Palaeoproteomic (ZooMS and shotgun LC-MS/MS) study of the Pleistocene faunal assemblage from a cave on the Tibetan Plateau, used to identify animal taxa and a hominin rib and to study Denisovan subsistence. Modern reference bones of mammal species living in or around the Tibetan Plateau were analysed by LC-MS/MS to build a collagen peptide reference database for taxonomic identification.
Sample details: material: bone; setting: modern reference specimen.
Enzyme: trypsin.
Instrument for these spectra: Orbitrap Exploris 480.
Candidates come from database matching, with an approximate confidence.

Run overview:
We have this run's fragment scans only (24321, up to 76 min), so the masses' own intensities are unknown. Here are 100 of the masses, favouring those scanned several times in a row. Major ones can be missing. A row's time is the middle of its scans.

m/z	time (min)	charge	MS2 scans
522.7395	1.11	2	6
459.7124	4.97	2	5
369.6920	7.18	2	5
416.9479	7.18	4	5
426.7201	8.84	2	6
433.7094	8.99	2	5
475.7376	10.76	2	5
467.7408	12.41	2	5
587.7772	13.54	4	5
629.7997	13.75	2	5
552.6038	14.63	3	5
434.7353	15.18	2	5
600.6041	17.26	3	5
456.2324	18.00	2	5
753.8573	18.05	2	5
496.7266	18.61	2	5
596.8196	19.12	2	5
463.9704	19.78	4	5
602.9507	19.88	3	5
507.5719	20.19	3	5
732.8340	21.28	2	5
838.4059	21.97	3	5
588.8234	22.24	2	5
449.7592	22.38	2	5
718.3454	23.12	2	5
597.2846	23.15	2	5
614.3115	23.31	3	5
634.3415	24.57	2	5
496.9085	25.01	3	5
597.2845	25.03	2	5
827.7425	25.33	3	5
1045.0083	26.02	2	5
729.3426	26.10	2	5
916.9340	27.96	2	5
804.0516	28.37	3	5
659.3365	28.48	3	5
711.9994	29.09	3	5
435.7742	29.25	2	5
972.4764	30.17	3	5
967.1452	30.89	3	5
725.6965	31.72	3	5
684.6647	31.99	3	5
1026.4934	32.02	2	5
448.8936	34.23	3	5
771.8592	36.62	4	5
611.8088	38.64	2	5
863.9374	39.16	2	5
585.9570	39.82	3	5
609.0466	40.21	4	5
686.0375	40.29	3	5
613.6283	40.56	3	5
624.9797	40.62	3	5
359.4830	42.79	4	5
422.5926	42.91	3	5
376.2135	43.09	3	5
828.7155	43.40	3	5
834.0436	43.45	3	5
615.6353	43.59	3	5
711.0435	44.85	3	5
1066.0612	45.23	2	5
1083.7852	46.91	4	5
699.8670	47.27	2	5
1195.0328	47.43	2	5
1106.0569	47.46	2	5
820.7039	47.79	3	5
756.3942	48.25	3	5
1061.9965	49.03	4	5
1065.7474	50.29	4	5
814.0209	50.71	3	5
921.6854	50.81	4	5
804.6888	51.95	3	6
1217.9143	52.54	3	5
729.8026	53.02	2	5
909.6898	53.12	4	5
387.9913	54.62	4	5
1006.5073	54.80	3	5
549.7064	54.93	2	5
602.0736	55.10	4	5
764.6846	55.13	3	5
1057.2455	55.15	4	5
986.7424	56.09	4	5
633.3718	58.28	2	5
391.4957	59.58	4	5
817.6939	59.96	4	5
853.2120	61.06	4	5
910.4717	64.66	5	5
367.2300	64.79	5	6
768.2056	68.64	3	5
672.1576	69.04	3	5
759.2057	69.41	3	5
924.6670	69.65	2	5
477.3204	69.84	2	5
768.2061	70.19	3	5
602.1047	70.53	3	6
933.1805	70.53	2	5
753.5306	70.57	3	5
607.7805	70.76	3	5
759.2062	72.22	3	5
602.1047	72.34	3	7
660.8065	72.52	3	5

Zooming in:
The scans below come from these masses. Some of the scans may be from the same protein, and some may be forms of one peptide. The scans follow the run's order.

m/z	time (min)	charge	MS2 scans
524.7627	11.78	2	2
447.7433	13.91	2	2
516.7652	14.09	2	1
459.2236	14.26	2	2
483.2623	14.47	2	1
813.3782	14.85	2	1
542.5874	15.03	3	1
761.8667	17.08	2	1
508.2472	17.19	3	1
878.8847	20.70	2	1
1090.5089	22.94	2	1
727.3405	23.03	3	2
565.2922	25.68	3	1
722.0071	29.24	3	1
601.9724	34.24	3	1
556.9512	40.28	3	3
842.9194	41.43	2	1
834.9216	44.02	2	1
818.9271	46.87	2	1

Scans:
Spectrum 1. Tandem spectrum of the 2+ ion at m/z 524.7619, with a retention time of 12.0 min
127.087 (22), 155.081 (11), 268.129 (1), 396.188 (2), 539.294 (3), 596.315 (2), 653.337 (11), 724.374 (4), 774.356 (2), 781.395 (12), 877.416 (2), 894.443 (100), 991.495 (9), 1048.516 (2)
Assignment: GPP[Oxidation]GAGGPP[Oxidation]GPR
Conf.: leaning
From: Collagen type III alpha 1 chain (COL3A1, A0A8C6D1R9, Moschus moschiferus), if the peptide is right
Interpreted peaks:
894.44	y10
127.09	a2
781.40	y9
155.08	b2
653.34	y7
991.50	y11
724.37	y8
539.29	y5
596.32	y6
1048.52	precursor
396.19	b5
877.42	y10-NH3
268.13	b3

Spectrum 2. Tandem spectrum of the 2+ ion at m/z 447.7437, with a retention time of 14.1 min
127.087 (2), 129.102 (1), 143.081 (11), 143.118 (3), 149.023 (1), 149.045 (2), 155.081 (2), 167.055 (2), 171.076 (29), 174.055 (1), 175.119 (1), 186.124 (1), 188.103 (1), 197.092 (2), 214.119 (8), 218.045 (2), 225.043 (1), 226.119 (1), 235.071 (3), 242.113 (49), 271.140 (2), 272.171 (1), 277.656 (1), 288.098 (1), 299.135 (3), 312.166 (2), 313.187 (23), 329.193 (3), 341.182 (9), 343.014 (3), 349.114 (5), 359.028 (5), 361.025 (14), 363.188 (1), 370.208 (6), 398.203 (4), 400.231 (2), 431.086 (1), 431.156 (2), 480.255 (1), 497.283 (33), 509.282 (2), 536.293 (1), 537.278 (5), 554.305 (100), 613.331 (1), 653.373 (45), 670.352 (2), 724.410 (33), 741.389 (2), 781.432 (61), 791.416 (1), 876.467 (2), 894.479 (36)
Assignment: VGSPGPAGPR
Conf.: confident
From: Collagen type III alpha 1 chain (COL3A1, A0A8C6D1R9, Moschus moschiferus)
Interpreted peaks:
554.31	y6
242.11	GSP internal
894.48	precursor
497.28	y5
313.19	a4
341.18	b4
370.21	a5
537.28	y6-NH3
398.20	b5
299.14	GSPG internal
329.19	y3
312.17	y3-NH3
400.23	y4
277.66	y6²⁺
480.26	y5-NH3
226.12	b3-H2O
272.17	y2
175.12	y1
129.10	a2

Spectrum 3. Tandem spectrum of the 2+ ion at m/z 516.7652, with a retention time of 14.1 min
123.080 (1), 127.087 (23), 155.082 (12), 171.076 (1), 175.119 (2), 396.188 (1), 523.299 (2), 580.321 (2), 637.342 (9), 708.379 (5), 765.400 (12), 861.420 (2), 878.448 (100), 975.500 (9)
Assignment: GPP[Oxidation]GAGGPPGPR
Conf.: fairly confident
From: Collagen type III alpha 1 chain (COL3A1, A0A8C6D1R9, Moschus moschiferus)
Interpreted peaks:
878.45	y10
127.09	a2
155.08	b2
765.40	y9
637.34	y7
975.50	y11
708.38	y8
861.42	y10-NH3
523.30	y5
175.12	y1
580.32	y6
396.19	b5
171.08	P[Oxidation]G internal

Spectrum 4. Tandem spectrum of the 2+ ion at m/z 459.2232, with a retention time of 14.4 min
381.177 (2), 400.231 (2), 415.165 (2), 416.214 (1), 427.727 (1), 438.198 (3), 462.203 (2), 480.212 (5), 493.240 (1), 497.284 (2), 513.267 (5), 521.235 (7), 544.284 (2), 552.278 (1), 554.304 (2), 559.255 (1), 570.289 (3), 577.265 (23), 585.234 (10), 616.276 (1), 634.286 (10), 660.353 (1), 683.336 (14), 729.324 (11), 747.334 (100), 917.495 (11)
Assignment: GLP[Oxidation]GP[Oxidation]P[Oxidation]GM[Oxidation]K
Conf.: tentative
From: Collagen type III alpha 1 chain (COL3A1, A0A8C6D1R9, Moschus moschiferus), if the peptide is right
Interpreted peaks:
747.33	y7
577.27	y5
683.34	y7-CH4SO
634.29	y6
513.27	y5-CH4SO
570.29	y6-CH4SO

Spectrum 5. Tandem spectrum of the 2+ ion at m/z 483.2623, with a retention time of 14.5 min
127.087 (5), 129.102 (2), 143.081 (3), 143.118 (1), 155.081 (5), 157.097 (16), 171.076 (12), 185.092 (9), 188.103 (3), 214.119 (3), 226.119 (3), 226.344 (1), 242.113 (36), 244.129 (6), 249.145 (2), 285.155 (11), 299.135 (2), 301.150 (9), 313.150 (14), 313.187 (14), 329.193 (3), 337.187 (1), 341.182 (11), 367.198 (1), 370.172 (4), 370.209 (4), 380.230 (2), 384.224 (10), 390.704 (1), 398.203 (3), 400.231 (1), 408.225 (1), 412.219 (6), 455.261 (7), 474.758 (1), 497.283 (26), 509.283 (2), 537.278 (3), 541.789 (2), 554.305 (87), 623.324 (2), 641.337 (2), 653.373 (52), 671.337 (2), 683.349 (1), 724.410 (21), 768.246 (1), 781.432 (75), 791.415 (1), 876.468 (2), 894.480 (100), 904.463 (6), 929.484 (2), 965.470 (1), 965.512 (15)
Compared with scan 2, the neutral mass is about 71.04 Da heavier. The peaks in common include that scan's y3, y4, y5 and y6. Moved by the same mass: scan 2's b4 to 412.22 (b5 here).
Assignment: AVGSPGPAGPR
Conf.: tentative
Next best: AVGPSGPAGPR (tentative)
From: Collagen type III alpha 1 chain (COL3A1, A0A8C6D1R9, Moschus moschiferus), if the peptide is right
Interpreted peaks (top candidate):
894.48	y10
554.31	y6
242.11	GSP internal
497.28	y5
965.51	precursor
341.18	VGSP internal
384.22	a5
412.22	b5
244.13	VGS internal
226.12	GPA internal
329.19	y3
537.28	y6-NH3
876.47	y10-H2O
249.15	y5²⁺
299.14	GSPG internal
143.12	a2
400.23	y4

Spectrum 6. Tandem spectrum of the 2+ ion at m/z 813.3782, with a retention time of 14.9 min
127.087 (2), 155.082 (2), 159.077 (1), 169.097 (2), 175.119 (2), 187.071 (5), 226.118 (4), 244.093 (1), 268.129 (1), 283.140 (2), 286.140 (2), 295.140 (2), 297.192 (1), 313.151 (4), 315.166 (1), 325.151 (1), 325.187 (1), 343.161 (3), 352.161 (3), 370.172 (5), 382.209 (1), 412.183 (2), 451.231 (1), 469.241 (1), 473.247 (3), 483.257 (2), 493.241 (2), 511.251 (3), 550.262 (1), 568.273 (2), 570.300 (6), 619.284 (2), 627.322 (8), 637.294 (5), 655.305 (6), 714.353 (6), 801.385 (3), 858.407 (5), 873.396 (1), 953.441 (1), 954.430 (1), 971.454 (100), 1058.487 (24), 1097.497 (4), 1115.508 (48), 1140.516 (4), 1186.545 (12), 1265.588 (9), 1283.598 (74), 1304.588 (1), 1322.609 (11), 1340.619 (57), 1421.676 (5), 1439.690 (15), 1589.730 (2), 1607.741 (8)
Assignment: GEVGPAGSP[Oxidation]GSSGPP[Oxidation]GQR
Conf.: leaning
From: Collagen type III alpha 1 chain (COL3A1, A0A8C6D1R9, Moschus moschiferus), if the peptide is right
Interpreted peaks:
971.45	y10
1283.60	y14
1340.62	y15
1115.51	y12
1058.49	y11
1439.69	y16
1186.55	y13
1322.61	y15-H2O
1265.59	y14-H2O
627.32	y6
714.35	y7
570.30	y5
655.31	b8
637.29	b8-H2O
187.07	b2
1421.68	y16-H2O
858.41	y9
1097.50	y12-H2O
226.12	GPA internal
313.15	PAGS internal
343.16	b4
511.25	b6
801.39	y8
473.25	y4
568.27	b7
155.08	GP internal
175.12	y1
169.10	PA internal
286.14	b3
493.24	b6-H2O
483.26	a6
283.14	GPAG internal
127.09	GP-CO internal
159.08	a2
550.26	b7-H2O
325.19	VGPA internal
315.17	a4
268.13	b3-H2O
953.44	y10-H2O
954.43	y10-NH3
325.15	b4-H2O

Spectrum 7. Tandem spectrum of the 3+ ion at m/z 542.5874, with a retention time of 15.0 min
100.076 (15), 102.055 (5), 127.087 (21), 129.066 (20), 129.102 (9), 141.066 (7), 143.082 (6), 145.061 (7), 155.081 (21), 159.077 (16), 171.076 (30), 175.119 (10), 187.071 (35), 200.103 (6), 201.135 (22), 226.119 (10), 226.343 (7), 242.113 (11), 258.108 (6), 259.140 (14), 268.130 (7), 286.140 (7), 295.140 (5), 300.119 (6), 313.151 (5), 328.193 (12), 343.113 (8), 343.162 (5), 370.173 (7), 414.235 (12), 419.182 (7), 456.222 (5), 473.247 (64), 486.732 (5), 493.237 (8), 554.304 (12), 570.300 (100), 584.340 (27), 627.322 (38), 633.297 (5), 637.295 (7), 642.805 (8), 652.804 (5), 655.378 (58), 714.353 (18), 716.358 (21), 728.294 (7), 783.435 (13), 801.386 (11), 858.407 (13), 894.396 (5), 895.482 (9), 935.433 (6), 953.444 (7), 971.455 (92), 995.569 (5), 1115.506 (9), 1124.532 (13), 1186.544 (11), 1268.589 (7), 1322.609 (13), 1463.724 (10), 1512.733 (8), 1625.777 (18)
Assignment: GEVGPAGSP[Oxidation]GSSGPP[Oxidation]GQR
Conf.: leaning
From: Collagen type III alpha 1 chain (COL3A1, A0A8C6D1R9, Moschus moschiferus), if the peptide is right
Interpreted peaks:
570.30	y5
971.46	y10
473.25	y4
627.32	y6
187.07	b2
171.08	P[Oxidation]G internal
155.08	GP internal
127.09	GP-CO internal
129.07	AG internal
714.35	y7
159.08	a2
1322.61	y15-H2O
858.41	y9
242.11	SGP internal
1186.54	y13
801.39	y8
226.12	GPA internal
175.12	y1
1115.51	y12
493.24	b6-H2O
637.30	b8-H2O
286.14	b3
953.44	y10-H2O
145.06	GS internal
268.13	b3-H2O
143.08	P[Oxidation]G-CO internal
258.11	GSP[Oxidation] internal
343.16	b4
456.22	y4-NH3
633.30	y14-H2O²⁺
894.40	b11-H2O
313.15	PAGS internal
102.06	imm(E)

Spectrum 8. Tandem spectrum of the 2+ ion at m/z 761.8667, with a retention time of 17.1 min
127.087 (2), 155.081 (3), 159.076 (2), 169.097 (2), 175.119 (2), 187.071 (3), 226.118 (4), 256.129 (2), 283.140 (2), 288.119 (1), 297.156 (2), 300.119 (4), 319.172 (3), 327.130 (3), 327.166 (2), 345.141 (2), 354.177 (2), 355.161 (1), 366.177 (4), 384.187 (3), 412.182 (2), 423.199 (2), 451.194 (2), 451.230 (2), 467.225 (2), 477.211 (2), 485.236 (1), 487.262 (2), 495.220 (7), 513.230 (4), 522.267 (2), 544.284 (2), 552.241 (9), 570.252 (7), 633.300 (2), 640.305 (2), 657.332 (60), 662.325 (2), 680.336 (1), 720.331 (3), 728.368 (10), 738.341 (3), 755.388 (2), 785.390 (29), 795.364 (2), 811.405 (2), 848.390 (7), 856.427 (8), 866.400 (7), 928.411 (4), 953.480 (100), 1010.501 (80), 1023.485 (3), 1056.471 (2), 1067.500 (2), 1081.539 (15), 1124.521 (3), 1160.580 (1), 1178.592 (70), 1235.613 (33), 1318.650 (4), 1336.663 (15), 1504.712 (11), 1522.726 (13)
Assignment: GETGPAGPSGAPGPAGSR
Conf.: confident
From: Collagen type III alpha 1 chain (COL3A1, A0A8C6D1R9, Moschus moschiferus)
Interpreted peaks:
953.48	y11
1010.50	y12
1178.59	y14
1235.61	y15
1336.66	y16
1081.54	y13
1522.73	precursor
552.24	b7-H2O
856.43	y10
570.25	b7
495.22	b6-H2O
513.23	b6
1318.65	y16-H2O
226.12	GPA internal
187.07	b2
327.13	b4-H2O
319.17	y3
155.08	GP internal
256.13	TGP internal
327.17	TGPA internal
159.08	a2
487.26	y5
544.28	y6
169.10	PA internal
175.12	y1
283.14	GPAG internal
345.14	b4
467.23	PAGPSG internal
127.09	GP-CO internal
288.12	b3
1160.58	y14-H2O
485.24	a6

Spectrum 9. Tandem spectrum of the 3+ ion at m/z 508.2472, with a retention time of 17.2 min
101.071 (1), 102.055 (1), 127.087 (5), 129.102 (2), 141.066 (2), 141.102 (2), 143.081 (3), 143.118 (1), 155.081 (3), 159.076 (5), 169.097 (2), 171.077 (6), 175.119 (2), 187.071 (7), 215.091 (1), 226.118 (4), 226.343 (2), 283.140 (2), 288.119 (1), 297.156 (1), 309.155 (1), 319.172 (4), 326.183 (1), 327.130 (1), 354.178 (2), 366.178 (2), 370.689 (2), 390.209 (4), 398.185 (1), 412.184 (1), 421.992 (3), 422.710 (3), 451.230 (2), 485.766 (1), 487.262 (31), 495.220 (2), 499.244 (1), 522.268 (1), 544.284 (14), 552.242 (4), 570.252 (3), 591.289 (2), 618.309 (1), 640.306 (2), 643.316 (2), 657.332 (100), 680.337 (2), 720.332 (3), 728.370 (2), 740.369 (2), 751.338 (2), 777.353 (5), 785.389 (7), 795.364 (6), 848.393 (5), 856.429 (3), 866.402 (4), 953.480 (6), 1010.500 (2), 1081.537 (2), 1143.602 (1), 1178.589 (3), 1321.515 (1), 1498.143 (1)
Same neutral mass as scan 8, in a different charge state and at about the same time. Recurring here: that scan's y3, y5, y6, y10, y11, y12, y13 and y14.
Assignment: GETGPAGPSGAPGPAGSR
Conf.: confident
From: Collagen type III alpha 1 chain (COL3A1, A0A8C6D1R9, Moschus moschiferus)
Interpreted peaks:
487.26	y5
544.28	y6
187.07	b2
953.48	y11
159.08	a2
552.24	b7-H2O
226.12	GPA internal
319.17	y3
390.21	y4
856.43	y10
1178.59	y14
570.25	b7
1010.50	y12
175.12	y1
1081.54	y13
283.14	GPAG internal
495.22	b6-H2O
618.31	y15²⁺
327.13	b4-H2O
288.12	b3
102.06	imm(E)

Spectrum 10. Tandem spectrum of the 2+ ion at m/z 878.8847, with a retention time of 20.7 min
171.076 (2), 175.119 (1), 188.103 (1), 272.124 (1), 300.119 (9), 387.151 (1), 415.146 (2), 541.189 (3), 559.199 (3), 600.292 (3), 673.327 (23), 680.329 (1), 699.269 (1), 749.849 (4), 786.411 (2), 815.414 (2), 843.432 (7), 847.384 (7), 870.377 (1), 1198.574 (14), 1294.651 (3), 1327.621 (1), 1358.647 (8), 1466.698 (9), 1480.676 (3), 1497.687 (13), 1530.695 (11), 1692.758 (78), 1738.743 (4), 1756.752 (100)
Assignment: DGSP[Oxidation]GEP[Oxidation]GANGIP[Oxidation]GAAGER
Conf.: doubtful
Next best: DGSP[Oxidation]GEP[Oxidation]GANGLP[Oxidation]GAAGER (doubtful)
From: Collagen type III alpha 1 chain (COL3A1, A0A8C6D1R9, Moschus moschiferus), if the peptide is right
Interpreted peaks (top candidate):
673.33	y7
1198.57	y13
1497.69	y16
300.12	P[Oxidation]GE internal
843.43	y9
1480.68	y16-NH3
559.20	b6
541.19	b6-H2O
786.41	y8
870.38	precursor-NH3²⁺
1327.62	y14
387.15	SP[Oxidation]GE internal
175.12	y1

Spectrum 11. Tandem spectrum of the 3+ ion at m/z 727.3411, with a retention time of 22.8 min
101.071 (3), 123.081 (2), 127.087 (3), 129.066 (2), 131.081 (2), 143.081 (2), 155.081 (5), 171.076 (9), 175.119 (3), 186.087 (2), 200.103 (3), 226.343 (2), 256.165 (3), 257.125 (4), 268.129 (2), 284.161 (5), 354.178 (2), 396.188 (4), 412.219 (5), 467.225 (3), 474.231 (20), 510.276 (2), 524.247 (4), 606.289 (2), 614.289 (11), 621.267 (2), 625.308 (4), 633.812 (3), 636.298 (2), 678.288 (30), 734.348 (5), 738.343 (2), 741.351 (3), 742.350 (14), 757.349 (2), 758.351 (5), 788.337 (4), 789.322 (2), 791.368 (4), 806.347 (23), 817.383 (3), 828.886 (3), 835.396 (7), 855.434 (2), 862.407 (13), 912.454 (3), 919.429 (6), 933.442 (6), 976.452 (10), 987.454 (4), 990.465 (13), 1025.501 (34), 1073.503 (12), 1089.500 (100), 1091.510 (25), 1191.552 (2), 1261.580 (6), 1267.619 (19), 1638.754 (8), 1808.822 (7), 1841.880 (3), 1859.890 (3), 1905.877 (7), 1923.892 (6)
Assignment: GAAGPP[Oxidation]GPPGSAGTP[Oxidation]GLQGM[Oxidation]P[Oxidation]GER
Conf.: leaning
From: Collagen type III alpha 1 chain (COL3A1, A0A8C6D1R9, Moschus moschiferus), if the peptide is right
Interpreted peaks:
1089.50	y10
1025.50	y10-CH4SO
678.29	y6
1091.51	b14
806.35	y7
474.23	y4
742.35	y7-CH4SO
990.47	b13
862.41	b11
1073.50	b14-H2O
614.29	y6-CH4SO
976.45	y9
171.08	P[Oxidation]G internal
1638.75	y17-H2O
1808.82	y19-H2O
1905.88	y20-H2O
933.44	b12
1923.89	y20
1261.58	b16
919.43	y8
284.16	P[Oxidation]GL internal
412.22	P[Oxidation]GLQ internal
155.08	GP internal
257.13	b4
788.34	y7-H2O
524.25	b7
200.10	b3
912.45	y9-CH4SO
175.12	y1
467.23	b6
101.07	a2
828.89	y17²⁺
1859.89	y20-CH4SO
127.09	GP-CO internal
143.08	AA internal
186.09	QG internal
855.43	y8-CH4SO
129.07	b2
789.32	y7-NH3
354.18	b5
268.13	GPP[Oxidation] internal
621.27	y5

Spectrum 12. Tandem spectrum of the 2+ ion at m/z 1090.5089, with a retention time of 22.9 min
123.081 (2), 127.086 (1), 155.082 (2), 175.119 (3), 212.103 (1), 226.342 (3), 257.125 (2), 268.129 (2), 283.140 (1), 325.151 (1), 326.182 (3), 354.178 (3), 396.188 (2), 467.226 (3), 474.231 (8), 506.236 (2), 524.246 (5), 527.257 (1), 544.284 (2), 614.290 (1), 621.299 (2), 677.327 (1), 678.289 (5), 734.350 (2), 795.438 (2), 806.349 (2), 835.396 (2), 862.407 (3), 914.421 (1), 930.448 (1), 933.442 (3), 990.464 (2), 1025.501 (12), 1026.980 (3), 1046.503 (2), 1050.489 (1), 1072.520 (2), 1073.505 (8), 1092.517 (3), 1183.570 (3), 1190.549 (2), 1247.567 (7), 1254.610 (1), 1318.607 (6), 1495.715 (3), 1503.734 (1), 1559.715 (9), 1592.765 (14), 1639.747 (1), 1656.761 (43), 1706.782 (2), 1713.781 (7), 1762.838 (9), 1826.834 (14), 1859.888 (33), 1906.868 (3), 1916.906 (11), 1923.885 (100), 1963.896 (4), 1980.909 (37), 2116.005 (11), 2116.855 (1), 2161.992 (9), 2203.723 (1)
Assignment: GAAGPP[Oxidation]GPPGSAGTP[Oxidation]GLQGM[Oxidation]P[Oxidation]GER
Conf.: leaning
From: Collagen type III alpha 1 chain (COL3A1, A0A8C6D1R9, Moschus moschiferus), if the peptide is right
Interpreted peaks:
1923.89	y20
1656.76	y17
1980.91	y21
1859.89	y20-CH4SO
1826.83	y19
1592.77	y17-CH4SO
1025.50	y10-CH4SO
1916.91	y21-CH4SO
1762.84	y19-CH4SO
474.23	y4
1073.51	b14-H2O
1247.57	y12
1713.78	y18
1318.61	y13
524.25	b7
678.29	y6
1963.90	y21-NH3
862.41	b11
1906.87	y20-NH3
933.44	b12
1495.72	y16-CH4SO
354.18	b5
1183.57	y12-CH4SO
467.23	b6
326.18	a5
175.12	y1
806.35	y7
621.30	b8
1190.55	y11
990.46	b13
1706.78	b20
155.08	GP internal
257.13	b4
506.24	b7-H2O
268.13	GPP[Oxidation] internal
325.15	GPP[Oxidation]G internal
127.09	GP-CO internal
614.29	y6-CH4SO
1639.75	y17-NH3
1254.61	y13-CH4SO

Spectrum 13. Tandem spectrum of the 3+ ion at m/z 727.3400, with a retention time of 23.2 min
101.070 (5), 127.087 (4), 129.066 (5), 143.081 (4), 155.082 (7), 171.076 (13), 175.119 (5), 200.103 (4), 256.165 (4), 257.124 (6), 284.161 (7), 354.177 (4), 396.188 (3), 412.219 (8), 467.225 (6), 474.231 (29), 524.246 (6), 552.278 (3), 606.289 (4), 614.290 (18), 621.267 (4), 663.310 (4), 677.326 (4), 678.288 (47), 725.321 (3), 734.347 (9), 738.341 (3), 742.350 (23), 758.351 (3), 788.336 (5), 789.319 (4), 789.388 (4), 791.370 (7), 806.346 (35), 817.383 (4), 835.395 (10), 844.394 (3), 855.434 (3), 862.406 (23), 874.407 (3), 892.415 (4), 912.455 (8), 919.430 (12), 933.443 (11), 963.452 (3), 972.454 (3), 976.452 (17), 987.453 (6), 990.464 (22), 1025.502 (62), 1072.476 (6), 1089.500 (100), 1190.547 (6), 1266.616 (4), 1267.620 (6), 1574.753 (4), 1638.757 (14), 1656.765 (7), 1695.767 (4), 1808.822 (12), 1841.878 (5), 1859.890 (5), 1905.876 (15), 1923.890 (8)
Assignment: GAAGPP[Oxidation]GPPGSAGTP[Oxidation]GLQGM[Oxidation]P[Oxidation]GER
Conf.: leaning
From: Collagen type III alpha 1 chain (COL3A1, A0A8C6D1R9, Moschus moschiferus), if the peptide is right
Interpreted peaks:
1089.50	y10
1025.50	y10-CH4SO
678.29	y6
806.35	y7
474.23	y4
862.41	b11
742.35	y7-CH4SO
990.46	b13
614.29	y6-CH4SO
976.45	y9
1905.88	y20-H2O
1638.76	y17-H2O
171.08	P[Oxidation]G internal
919.43	y8
1808.82	y19-H2O
933.44	b12
1923.89	y20
412.22	P[Oxidation]GLQ internal
912.46	y9-CH4SO
284.16	P[Oxidation]GL internal
1656.77	y17
155.08	GP internal
524.25	b7
1072.48	y10-NH3
467.23	b6
257.12	b4
1190.55	y11
175.12	y1
1859.89	y20-CH4SO
101.07	a2
788.34	y7-H2O
129.07	b2
789.32	y7-NH3
200.10	b3
354.18	b5
143.08	AA internal
127.09	GP-CO internal
1695.77	y18-H2O
621.27	y5
855.43	y8-CH4SO
844.39	b11-H2O
972.45	b13-H2O

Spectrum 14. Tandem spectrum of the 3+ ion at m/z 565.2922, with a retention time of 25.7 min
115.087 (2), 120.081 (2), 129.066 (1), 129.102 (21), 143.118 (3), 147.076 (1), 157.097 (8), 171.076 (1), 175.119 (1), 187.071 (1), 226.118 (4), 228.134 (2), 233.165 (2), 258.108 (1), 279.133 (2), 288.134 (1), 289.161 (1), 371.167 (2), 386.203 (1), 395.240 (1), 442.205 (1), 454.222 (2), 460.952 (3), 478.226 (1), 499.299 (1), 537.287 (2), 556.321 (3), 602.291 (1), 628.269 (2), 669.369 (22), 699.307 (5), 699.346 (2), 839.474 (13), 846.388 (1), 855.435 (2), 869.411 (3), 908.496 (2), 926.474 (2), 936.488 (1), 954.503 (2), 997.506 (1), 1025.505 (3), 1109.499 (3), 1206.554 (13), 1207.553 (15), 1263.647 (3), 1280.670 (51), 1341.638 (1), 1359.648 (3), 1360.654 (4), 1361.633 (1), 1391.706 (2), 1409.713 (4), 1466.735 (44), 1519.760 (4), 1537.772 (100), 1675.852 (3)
Assignment: GVAGEP[Oxidation]GRDGLP[Oxidation]GGPGLR
Conf.: leaning
From: Collagen type III alpha 1 chain (COL3A1, A0A8C6D1R9, Moschus moschiferus), if the peptide is right
Interpreted peaks:
1537.77	y16
1280.67	y13
1466.74	y15
669.37	y7
129.10	a2
839.47	y9
157.10	b2
1519.76	b17
1409.71	y14
556.32	y6
1263.65	y13-NH3
1025.51	b11
954.50	y10
228.13	b3
1391.71	y14-H2O
171.08	P[Oxidation]G internal
175.12	y1
442.21	P[Oxidation]GRD internal
499.30	y5
936.49	y10-H2O
129.07	AG internal
187.07	GE internal
997.51	a11
258.11	AGE internal

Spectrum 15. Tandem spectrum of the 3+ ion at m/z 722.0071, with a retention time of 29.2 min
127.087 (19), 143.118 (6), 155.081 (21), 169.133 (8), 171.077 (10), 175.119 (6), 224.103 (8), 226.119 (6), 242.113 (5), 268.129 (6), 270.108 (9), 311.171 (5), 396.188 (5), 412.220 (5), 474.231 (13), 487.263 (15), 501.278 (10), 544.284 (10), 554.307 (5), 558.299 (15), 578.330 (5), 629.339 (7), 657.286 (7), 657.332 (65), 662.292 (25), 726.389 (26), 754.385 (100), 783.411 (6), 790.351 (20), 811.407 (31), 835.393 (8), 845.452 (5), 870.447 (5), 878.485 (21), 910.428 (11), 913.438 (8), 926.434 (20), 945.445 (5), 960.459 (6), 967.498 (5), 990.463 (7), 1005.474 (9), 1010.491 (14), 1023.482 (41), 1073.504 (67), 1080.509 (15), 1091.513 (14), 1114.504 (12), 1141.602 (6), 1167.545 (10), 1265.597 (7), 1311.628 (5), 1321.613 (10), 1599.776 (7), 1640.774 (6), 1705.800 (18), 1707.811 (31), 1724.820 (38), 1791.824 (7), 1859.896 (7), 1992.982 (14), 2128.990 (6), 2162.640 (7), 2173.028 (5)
Assignment: GAAGPP[Oxidation]GPPGSAGTP[Oxidation]GLQGMP[Oxidation]GER
Conf.: doubtful
Next best: GAAGPPGPP[Oxidation]GSAGTP[Oxidation]GLQGMP[Oxidation]GER (doubtful)
From: Collagen type III alpha 1 chain (COL3A1, A0A8C6D1R9, Moschus moschiferus), if the peptide is right
Interpreted peaks (top candidate):
1073.50	y10
662.29	y6
790.35	y7
1091.51	b14
474.23	y4
990.46	b13
960.46	y9
1640.77	y17
175.12	y1
945.45	y20-H2O²⁺

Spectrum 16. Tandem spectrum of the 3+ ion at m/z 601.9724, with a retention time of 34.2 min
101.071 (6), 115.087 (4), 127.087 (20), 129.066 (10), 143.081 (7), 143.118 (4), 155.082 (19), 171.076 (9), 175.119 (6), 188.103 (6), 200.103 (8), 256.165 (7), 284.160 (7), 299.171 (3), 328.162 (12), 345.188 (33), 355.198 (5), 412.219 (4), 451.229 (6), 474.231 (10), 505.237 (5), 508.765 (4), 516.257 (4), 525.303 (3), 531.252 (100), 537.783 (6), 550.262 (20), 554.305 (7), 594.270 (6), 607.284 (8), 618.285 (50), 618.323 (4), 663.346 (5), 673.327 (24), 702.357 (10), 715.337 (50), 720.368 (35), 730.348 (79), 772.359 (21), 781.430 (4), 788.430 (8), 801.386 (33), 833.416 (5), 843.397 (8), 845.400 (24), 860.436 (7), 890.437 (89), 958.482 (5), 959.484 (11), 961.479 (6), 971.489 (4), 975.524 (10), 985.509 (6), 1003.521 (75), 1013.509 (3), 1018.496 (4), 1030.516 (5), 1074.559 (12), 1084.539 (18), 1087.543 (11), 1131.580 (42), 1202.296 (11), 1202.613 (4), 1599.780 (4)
Assignment: GPP[Oxidation]GPQGLP[Oxidation]GLAGAAGEP[Oxidation]GR
Conf.: leaning
From: Collagen type III alpha 1 chain (COL3A1, A0A8C6D1R9, Moschus moschiferus), if the peptide is right
Interpreted peaks:
531.25	y5
890.44	b10
730.35	y8
1003.52	b11
1131.58	b13
720.37	b8
801.39	y9
345.19	y3
673.33	y7
127.09	a2
550.26	b6
155.08	b2
1084.54	y12
328.16	y3-NH3
1074.56	b12
129.07	AG internal
975.52	a11
474.23	y4
702.36	b8-H2O
171.08	P[Oxidation]G internal
607.28	b7
200.10	AGA internal
143.08	AA internal
284.16	GLP[Oxidation] internal
985.51	b11-H2O
101.07	imm(Q)
175.12	y1
833.42	b9
355.20	P[Oxidation]GLA internal
412.22	QGLP[Oxidation] internal
1202.61	b14
971.49	y11
115.09	AA-CO internal
299.17	QGL internal

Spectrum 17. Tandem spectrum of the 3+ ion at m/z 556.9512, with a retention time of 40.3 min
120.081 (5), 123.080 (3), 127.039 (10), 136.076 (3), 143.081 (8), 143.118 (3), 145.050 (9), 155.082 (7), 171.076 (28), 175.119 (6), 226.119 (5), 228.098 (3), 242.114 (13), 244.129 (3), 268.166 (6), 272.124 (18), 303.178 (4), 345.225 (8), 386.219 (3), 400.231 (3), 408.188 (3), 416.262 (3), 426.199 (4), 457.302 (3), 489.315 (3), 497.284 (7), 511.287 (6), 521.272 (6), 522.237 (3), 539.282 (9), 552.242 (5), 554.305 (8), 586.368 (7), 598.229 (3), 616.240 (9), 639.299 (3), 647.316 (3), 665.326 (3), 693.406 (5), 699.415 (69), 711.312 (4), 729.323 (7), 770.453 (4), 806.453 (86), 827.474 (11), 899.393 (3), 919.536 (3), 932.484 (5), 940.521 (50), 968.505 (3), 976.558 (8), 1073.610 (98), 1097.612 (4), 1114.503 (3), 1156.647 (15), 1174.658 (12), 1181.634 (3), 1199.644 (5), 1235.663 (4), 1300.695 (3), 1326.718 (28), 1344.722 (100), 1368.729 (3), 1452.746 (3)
Assignment: GEM[Oxidation]GPAGIP[Oxidation]GAP[Oxidation]GLLGAR
Conf.: tentative
Next best: GEMGP[Oxidation]AGIP[Oxidation]GAP[Oxidation]GLLGAR (tentative)
From: Collagen type III alpha 1 chain (COL3A1, A0A8C6D1R9, Moschus moschiferus)
Interpreted peaks (top candidate):
699.42	y7
940.52	y10
242.11	P[Oxidation]GA internal
827.47	y9
616.24	b7
729.32	b8
586.37	y6
175.12	y1
226.12	GPA internal
552.24	b7-CH4SO
303.18	y3
711.31	b8-H2O
770.45	y8
598.23	b7-H2O
665.33	b8-CH4SO
416.26	y4
899.39	b10

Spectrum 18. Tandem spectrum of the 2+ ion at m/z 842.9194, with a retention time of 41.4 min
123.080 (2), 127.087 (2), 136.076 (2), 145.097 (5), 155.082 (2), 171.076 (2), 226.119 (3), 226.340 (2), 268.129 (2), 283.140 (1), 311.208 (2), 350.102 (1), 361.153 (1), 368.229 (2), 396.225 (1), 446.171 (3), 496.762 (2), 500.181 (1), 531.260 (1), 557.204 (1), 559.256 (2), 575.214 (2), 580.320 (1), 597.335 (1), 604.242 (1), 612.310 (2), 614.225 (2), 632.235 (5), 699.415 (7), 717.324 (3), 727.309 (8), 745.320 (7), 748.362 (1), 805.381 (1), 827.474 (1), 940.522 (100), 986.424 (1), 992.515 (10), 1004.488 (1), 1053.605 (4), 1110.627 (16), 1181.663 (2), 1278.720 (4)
Assignment: no peptide assigned

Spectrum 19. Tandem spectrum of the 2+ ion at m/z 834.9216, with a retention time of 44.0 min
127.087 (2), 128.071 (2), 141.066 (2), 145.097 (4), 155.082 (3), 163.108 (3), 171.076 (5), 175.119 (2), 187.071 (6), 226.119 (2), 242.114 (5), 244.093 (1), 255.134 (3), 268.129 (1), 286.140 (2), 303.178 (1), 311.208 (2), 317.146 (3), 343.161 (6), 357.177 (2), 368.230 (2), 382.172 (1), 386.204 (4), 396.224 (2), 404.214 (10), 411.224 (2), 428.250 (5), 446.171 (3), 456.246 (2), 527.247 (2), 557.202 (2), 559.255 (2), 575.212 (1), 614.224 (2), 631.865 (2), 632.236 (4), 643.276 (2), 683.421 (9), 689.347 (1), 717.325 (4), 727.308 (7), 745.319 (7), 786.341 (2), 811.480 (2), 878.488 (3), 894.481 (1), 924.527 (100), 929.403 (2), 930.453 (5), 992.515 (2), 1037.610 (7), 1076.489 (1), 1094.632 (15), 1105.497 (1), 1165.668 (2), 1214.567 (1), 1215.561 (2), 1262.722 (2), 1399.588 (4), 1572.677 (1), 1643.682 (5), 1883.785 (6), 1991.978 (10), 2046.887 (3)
Assignment: unidentified

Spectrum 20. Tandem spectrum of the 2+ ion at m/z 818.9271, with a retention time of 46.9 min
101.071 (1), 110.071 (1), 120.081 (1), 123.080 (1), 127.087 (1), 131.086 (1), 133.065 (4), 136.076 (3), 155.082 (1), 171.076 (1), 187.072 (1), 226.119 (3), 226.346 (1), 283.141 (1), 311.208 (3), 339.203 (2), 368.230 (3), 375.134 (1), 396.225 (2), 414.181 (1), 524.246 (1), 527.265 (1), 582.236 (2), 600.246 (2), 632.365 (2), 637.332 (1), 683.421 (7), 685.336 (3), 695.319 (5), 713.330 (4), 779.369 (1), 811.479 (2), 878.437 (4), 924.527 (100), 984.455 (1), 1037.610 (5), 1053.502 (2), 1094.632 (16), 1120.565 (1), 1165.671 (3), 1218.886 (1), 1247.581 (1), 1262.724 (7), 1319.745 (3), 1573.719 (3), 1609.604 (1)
Assignment: GEMGPAGIP[Oxidation]GAPGLLGAR
Conf.: fairly confident
From: Collagen type III alpha 1 chain (COL3A1, A0A8C6D1R9, Moschus moschiferus)
Interpreted peaks:
924.53	y10
1094.63	y12
683.42	y7
1262.72	y14
1037.61	y11
695.32	b8-H2O
713.33	b8
685.34	a8
1165.67	y13
226.12	GPA internal
1319.75	y15
600.25	b7
811.48	y9
339.20	PAGI internal
582.24	b7-H2O
187.07	b2
171.08	P[Oxidation]G internal
375.13	b4
283.14	GPAG internal
155.08	GP internal
127.09	GP-CO internal

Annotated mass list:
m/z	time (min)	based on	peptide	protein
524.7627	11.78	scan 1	GPP[Oxidation]GAGGPP[Oxidation]GPR (uncertain)	COL3A1, if the peptide is right
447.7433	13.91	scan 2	VGSPGPAGPR	COL3A1
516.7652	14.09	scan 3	GPP[Oxidation]GAGGPPGPR	COL3A1
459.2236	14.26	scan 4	GLP[Oxidation]GP[Oxidation]P[Oxidation]GM[Oxidation]K (only a guess)	COL3A1, if the peptide is right
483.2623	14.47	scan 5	AVGSPGPAGPR (uncertain)	COL3A1, if the peptide is right
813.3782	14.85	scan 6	GEVGPAGSP[Oxidation]GSSGPP[Oxidation]GQR (uncertain)	COL3A1, if the peptide is right
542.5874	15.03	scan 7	GEVGPAGSP[Oxidation]GSSGPP[Oxidation]GQR (uncertain)	COL3A1, if the peptide is right
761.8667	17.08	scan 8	GETGPAGPSGAPGPAGSR	COL3A1
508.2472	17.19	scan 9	GETGPAGPSGAPGPAGSR	COL3A1
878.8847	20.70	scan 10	DGSP[Oxidation]GEP[Oxidation]GANGIP[Oxidation]GAAGER (only a guess)	COL3A1, if the peptide is right
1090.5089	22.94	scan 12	GAAGPP[Oxidation]GPPGSAGTP[Oxidation]GLQGM[Oxidation]P[Oxidation]GER (uncertain)	COL3A1, if the peptide is right
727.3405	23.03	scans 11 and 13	GAAGPP[Oxidation]GPPGSAGTP[Oxidation]GLQGM[Oxidation]P[Oxidation]GER (uncertain)	COL3A1, if the peptide is right
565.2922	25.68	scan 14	GVAGEP[Oxidation]GRDGLP[Oxidation]GGPGLR (uncertain)	COL3A1, if the peptide is right
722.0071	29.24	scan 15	GAAGPP[Oxidation]GPPGSAGTP[Oxidation]GLQGMP[Oxidation]GER (only a guess)	COL3A1, if the peptide is right
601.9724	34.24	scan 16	GPP[Oxidation]GPQGLP[Oxidation]GLAGAAGEP[Oxidation]GR (uncertain)	COL3A1, if the peptide is right
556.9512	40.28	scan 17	GEM[Oxidation]GPAGIP[Oxidation]GAP[Oxidation]GLLGAR (site uncertain)	COL3A1
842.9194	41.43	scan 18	unknown	-
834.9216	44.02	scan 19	unknown	-
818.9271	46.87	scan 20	GEMGPAGIP[Oxidation]GAPGLLGAR	COL3A1

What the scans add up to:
- Scans 2, 3, 8, 9, 17 and 20: 4 peptides of Collagen type III alpha 1 chain (COL3A1, A0A8C6D1R9, Moschus moschiferus). These scans cover residues 396-413, 684-695, 1065-1082 and 1130-1139 of its 1465 residues. Scans 1, 4, 5, 6, 7, 10, 11, 12, 13, 14, 15 and 16 may belong here too.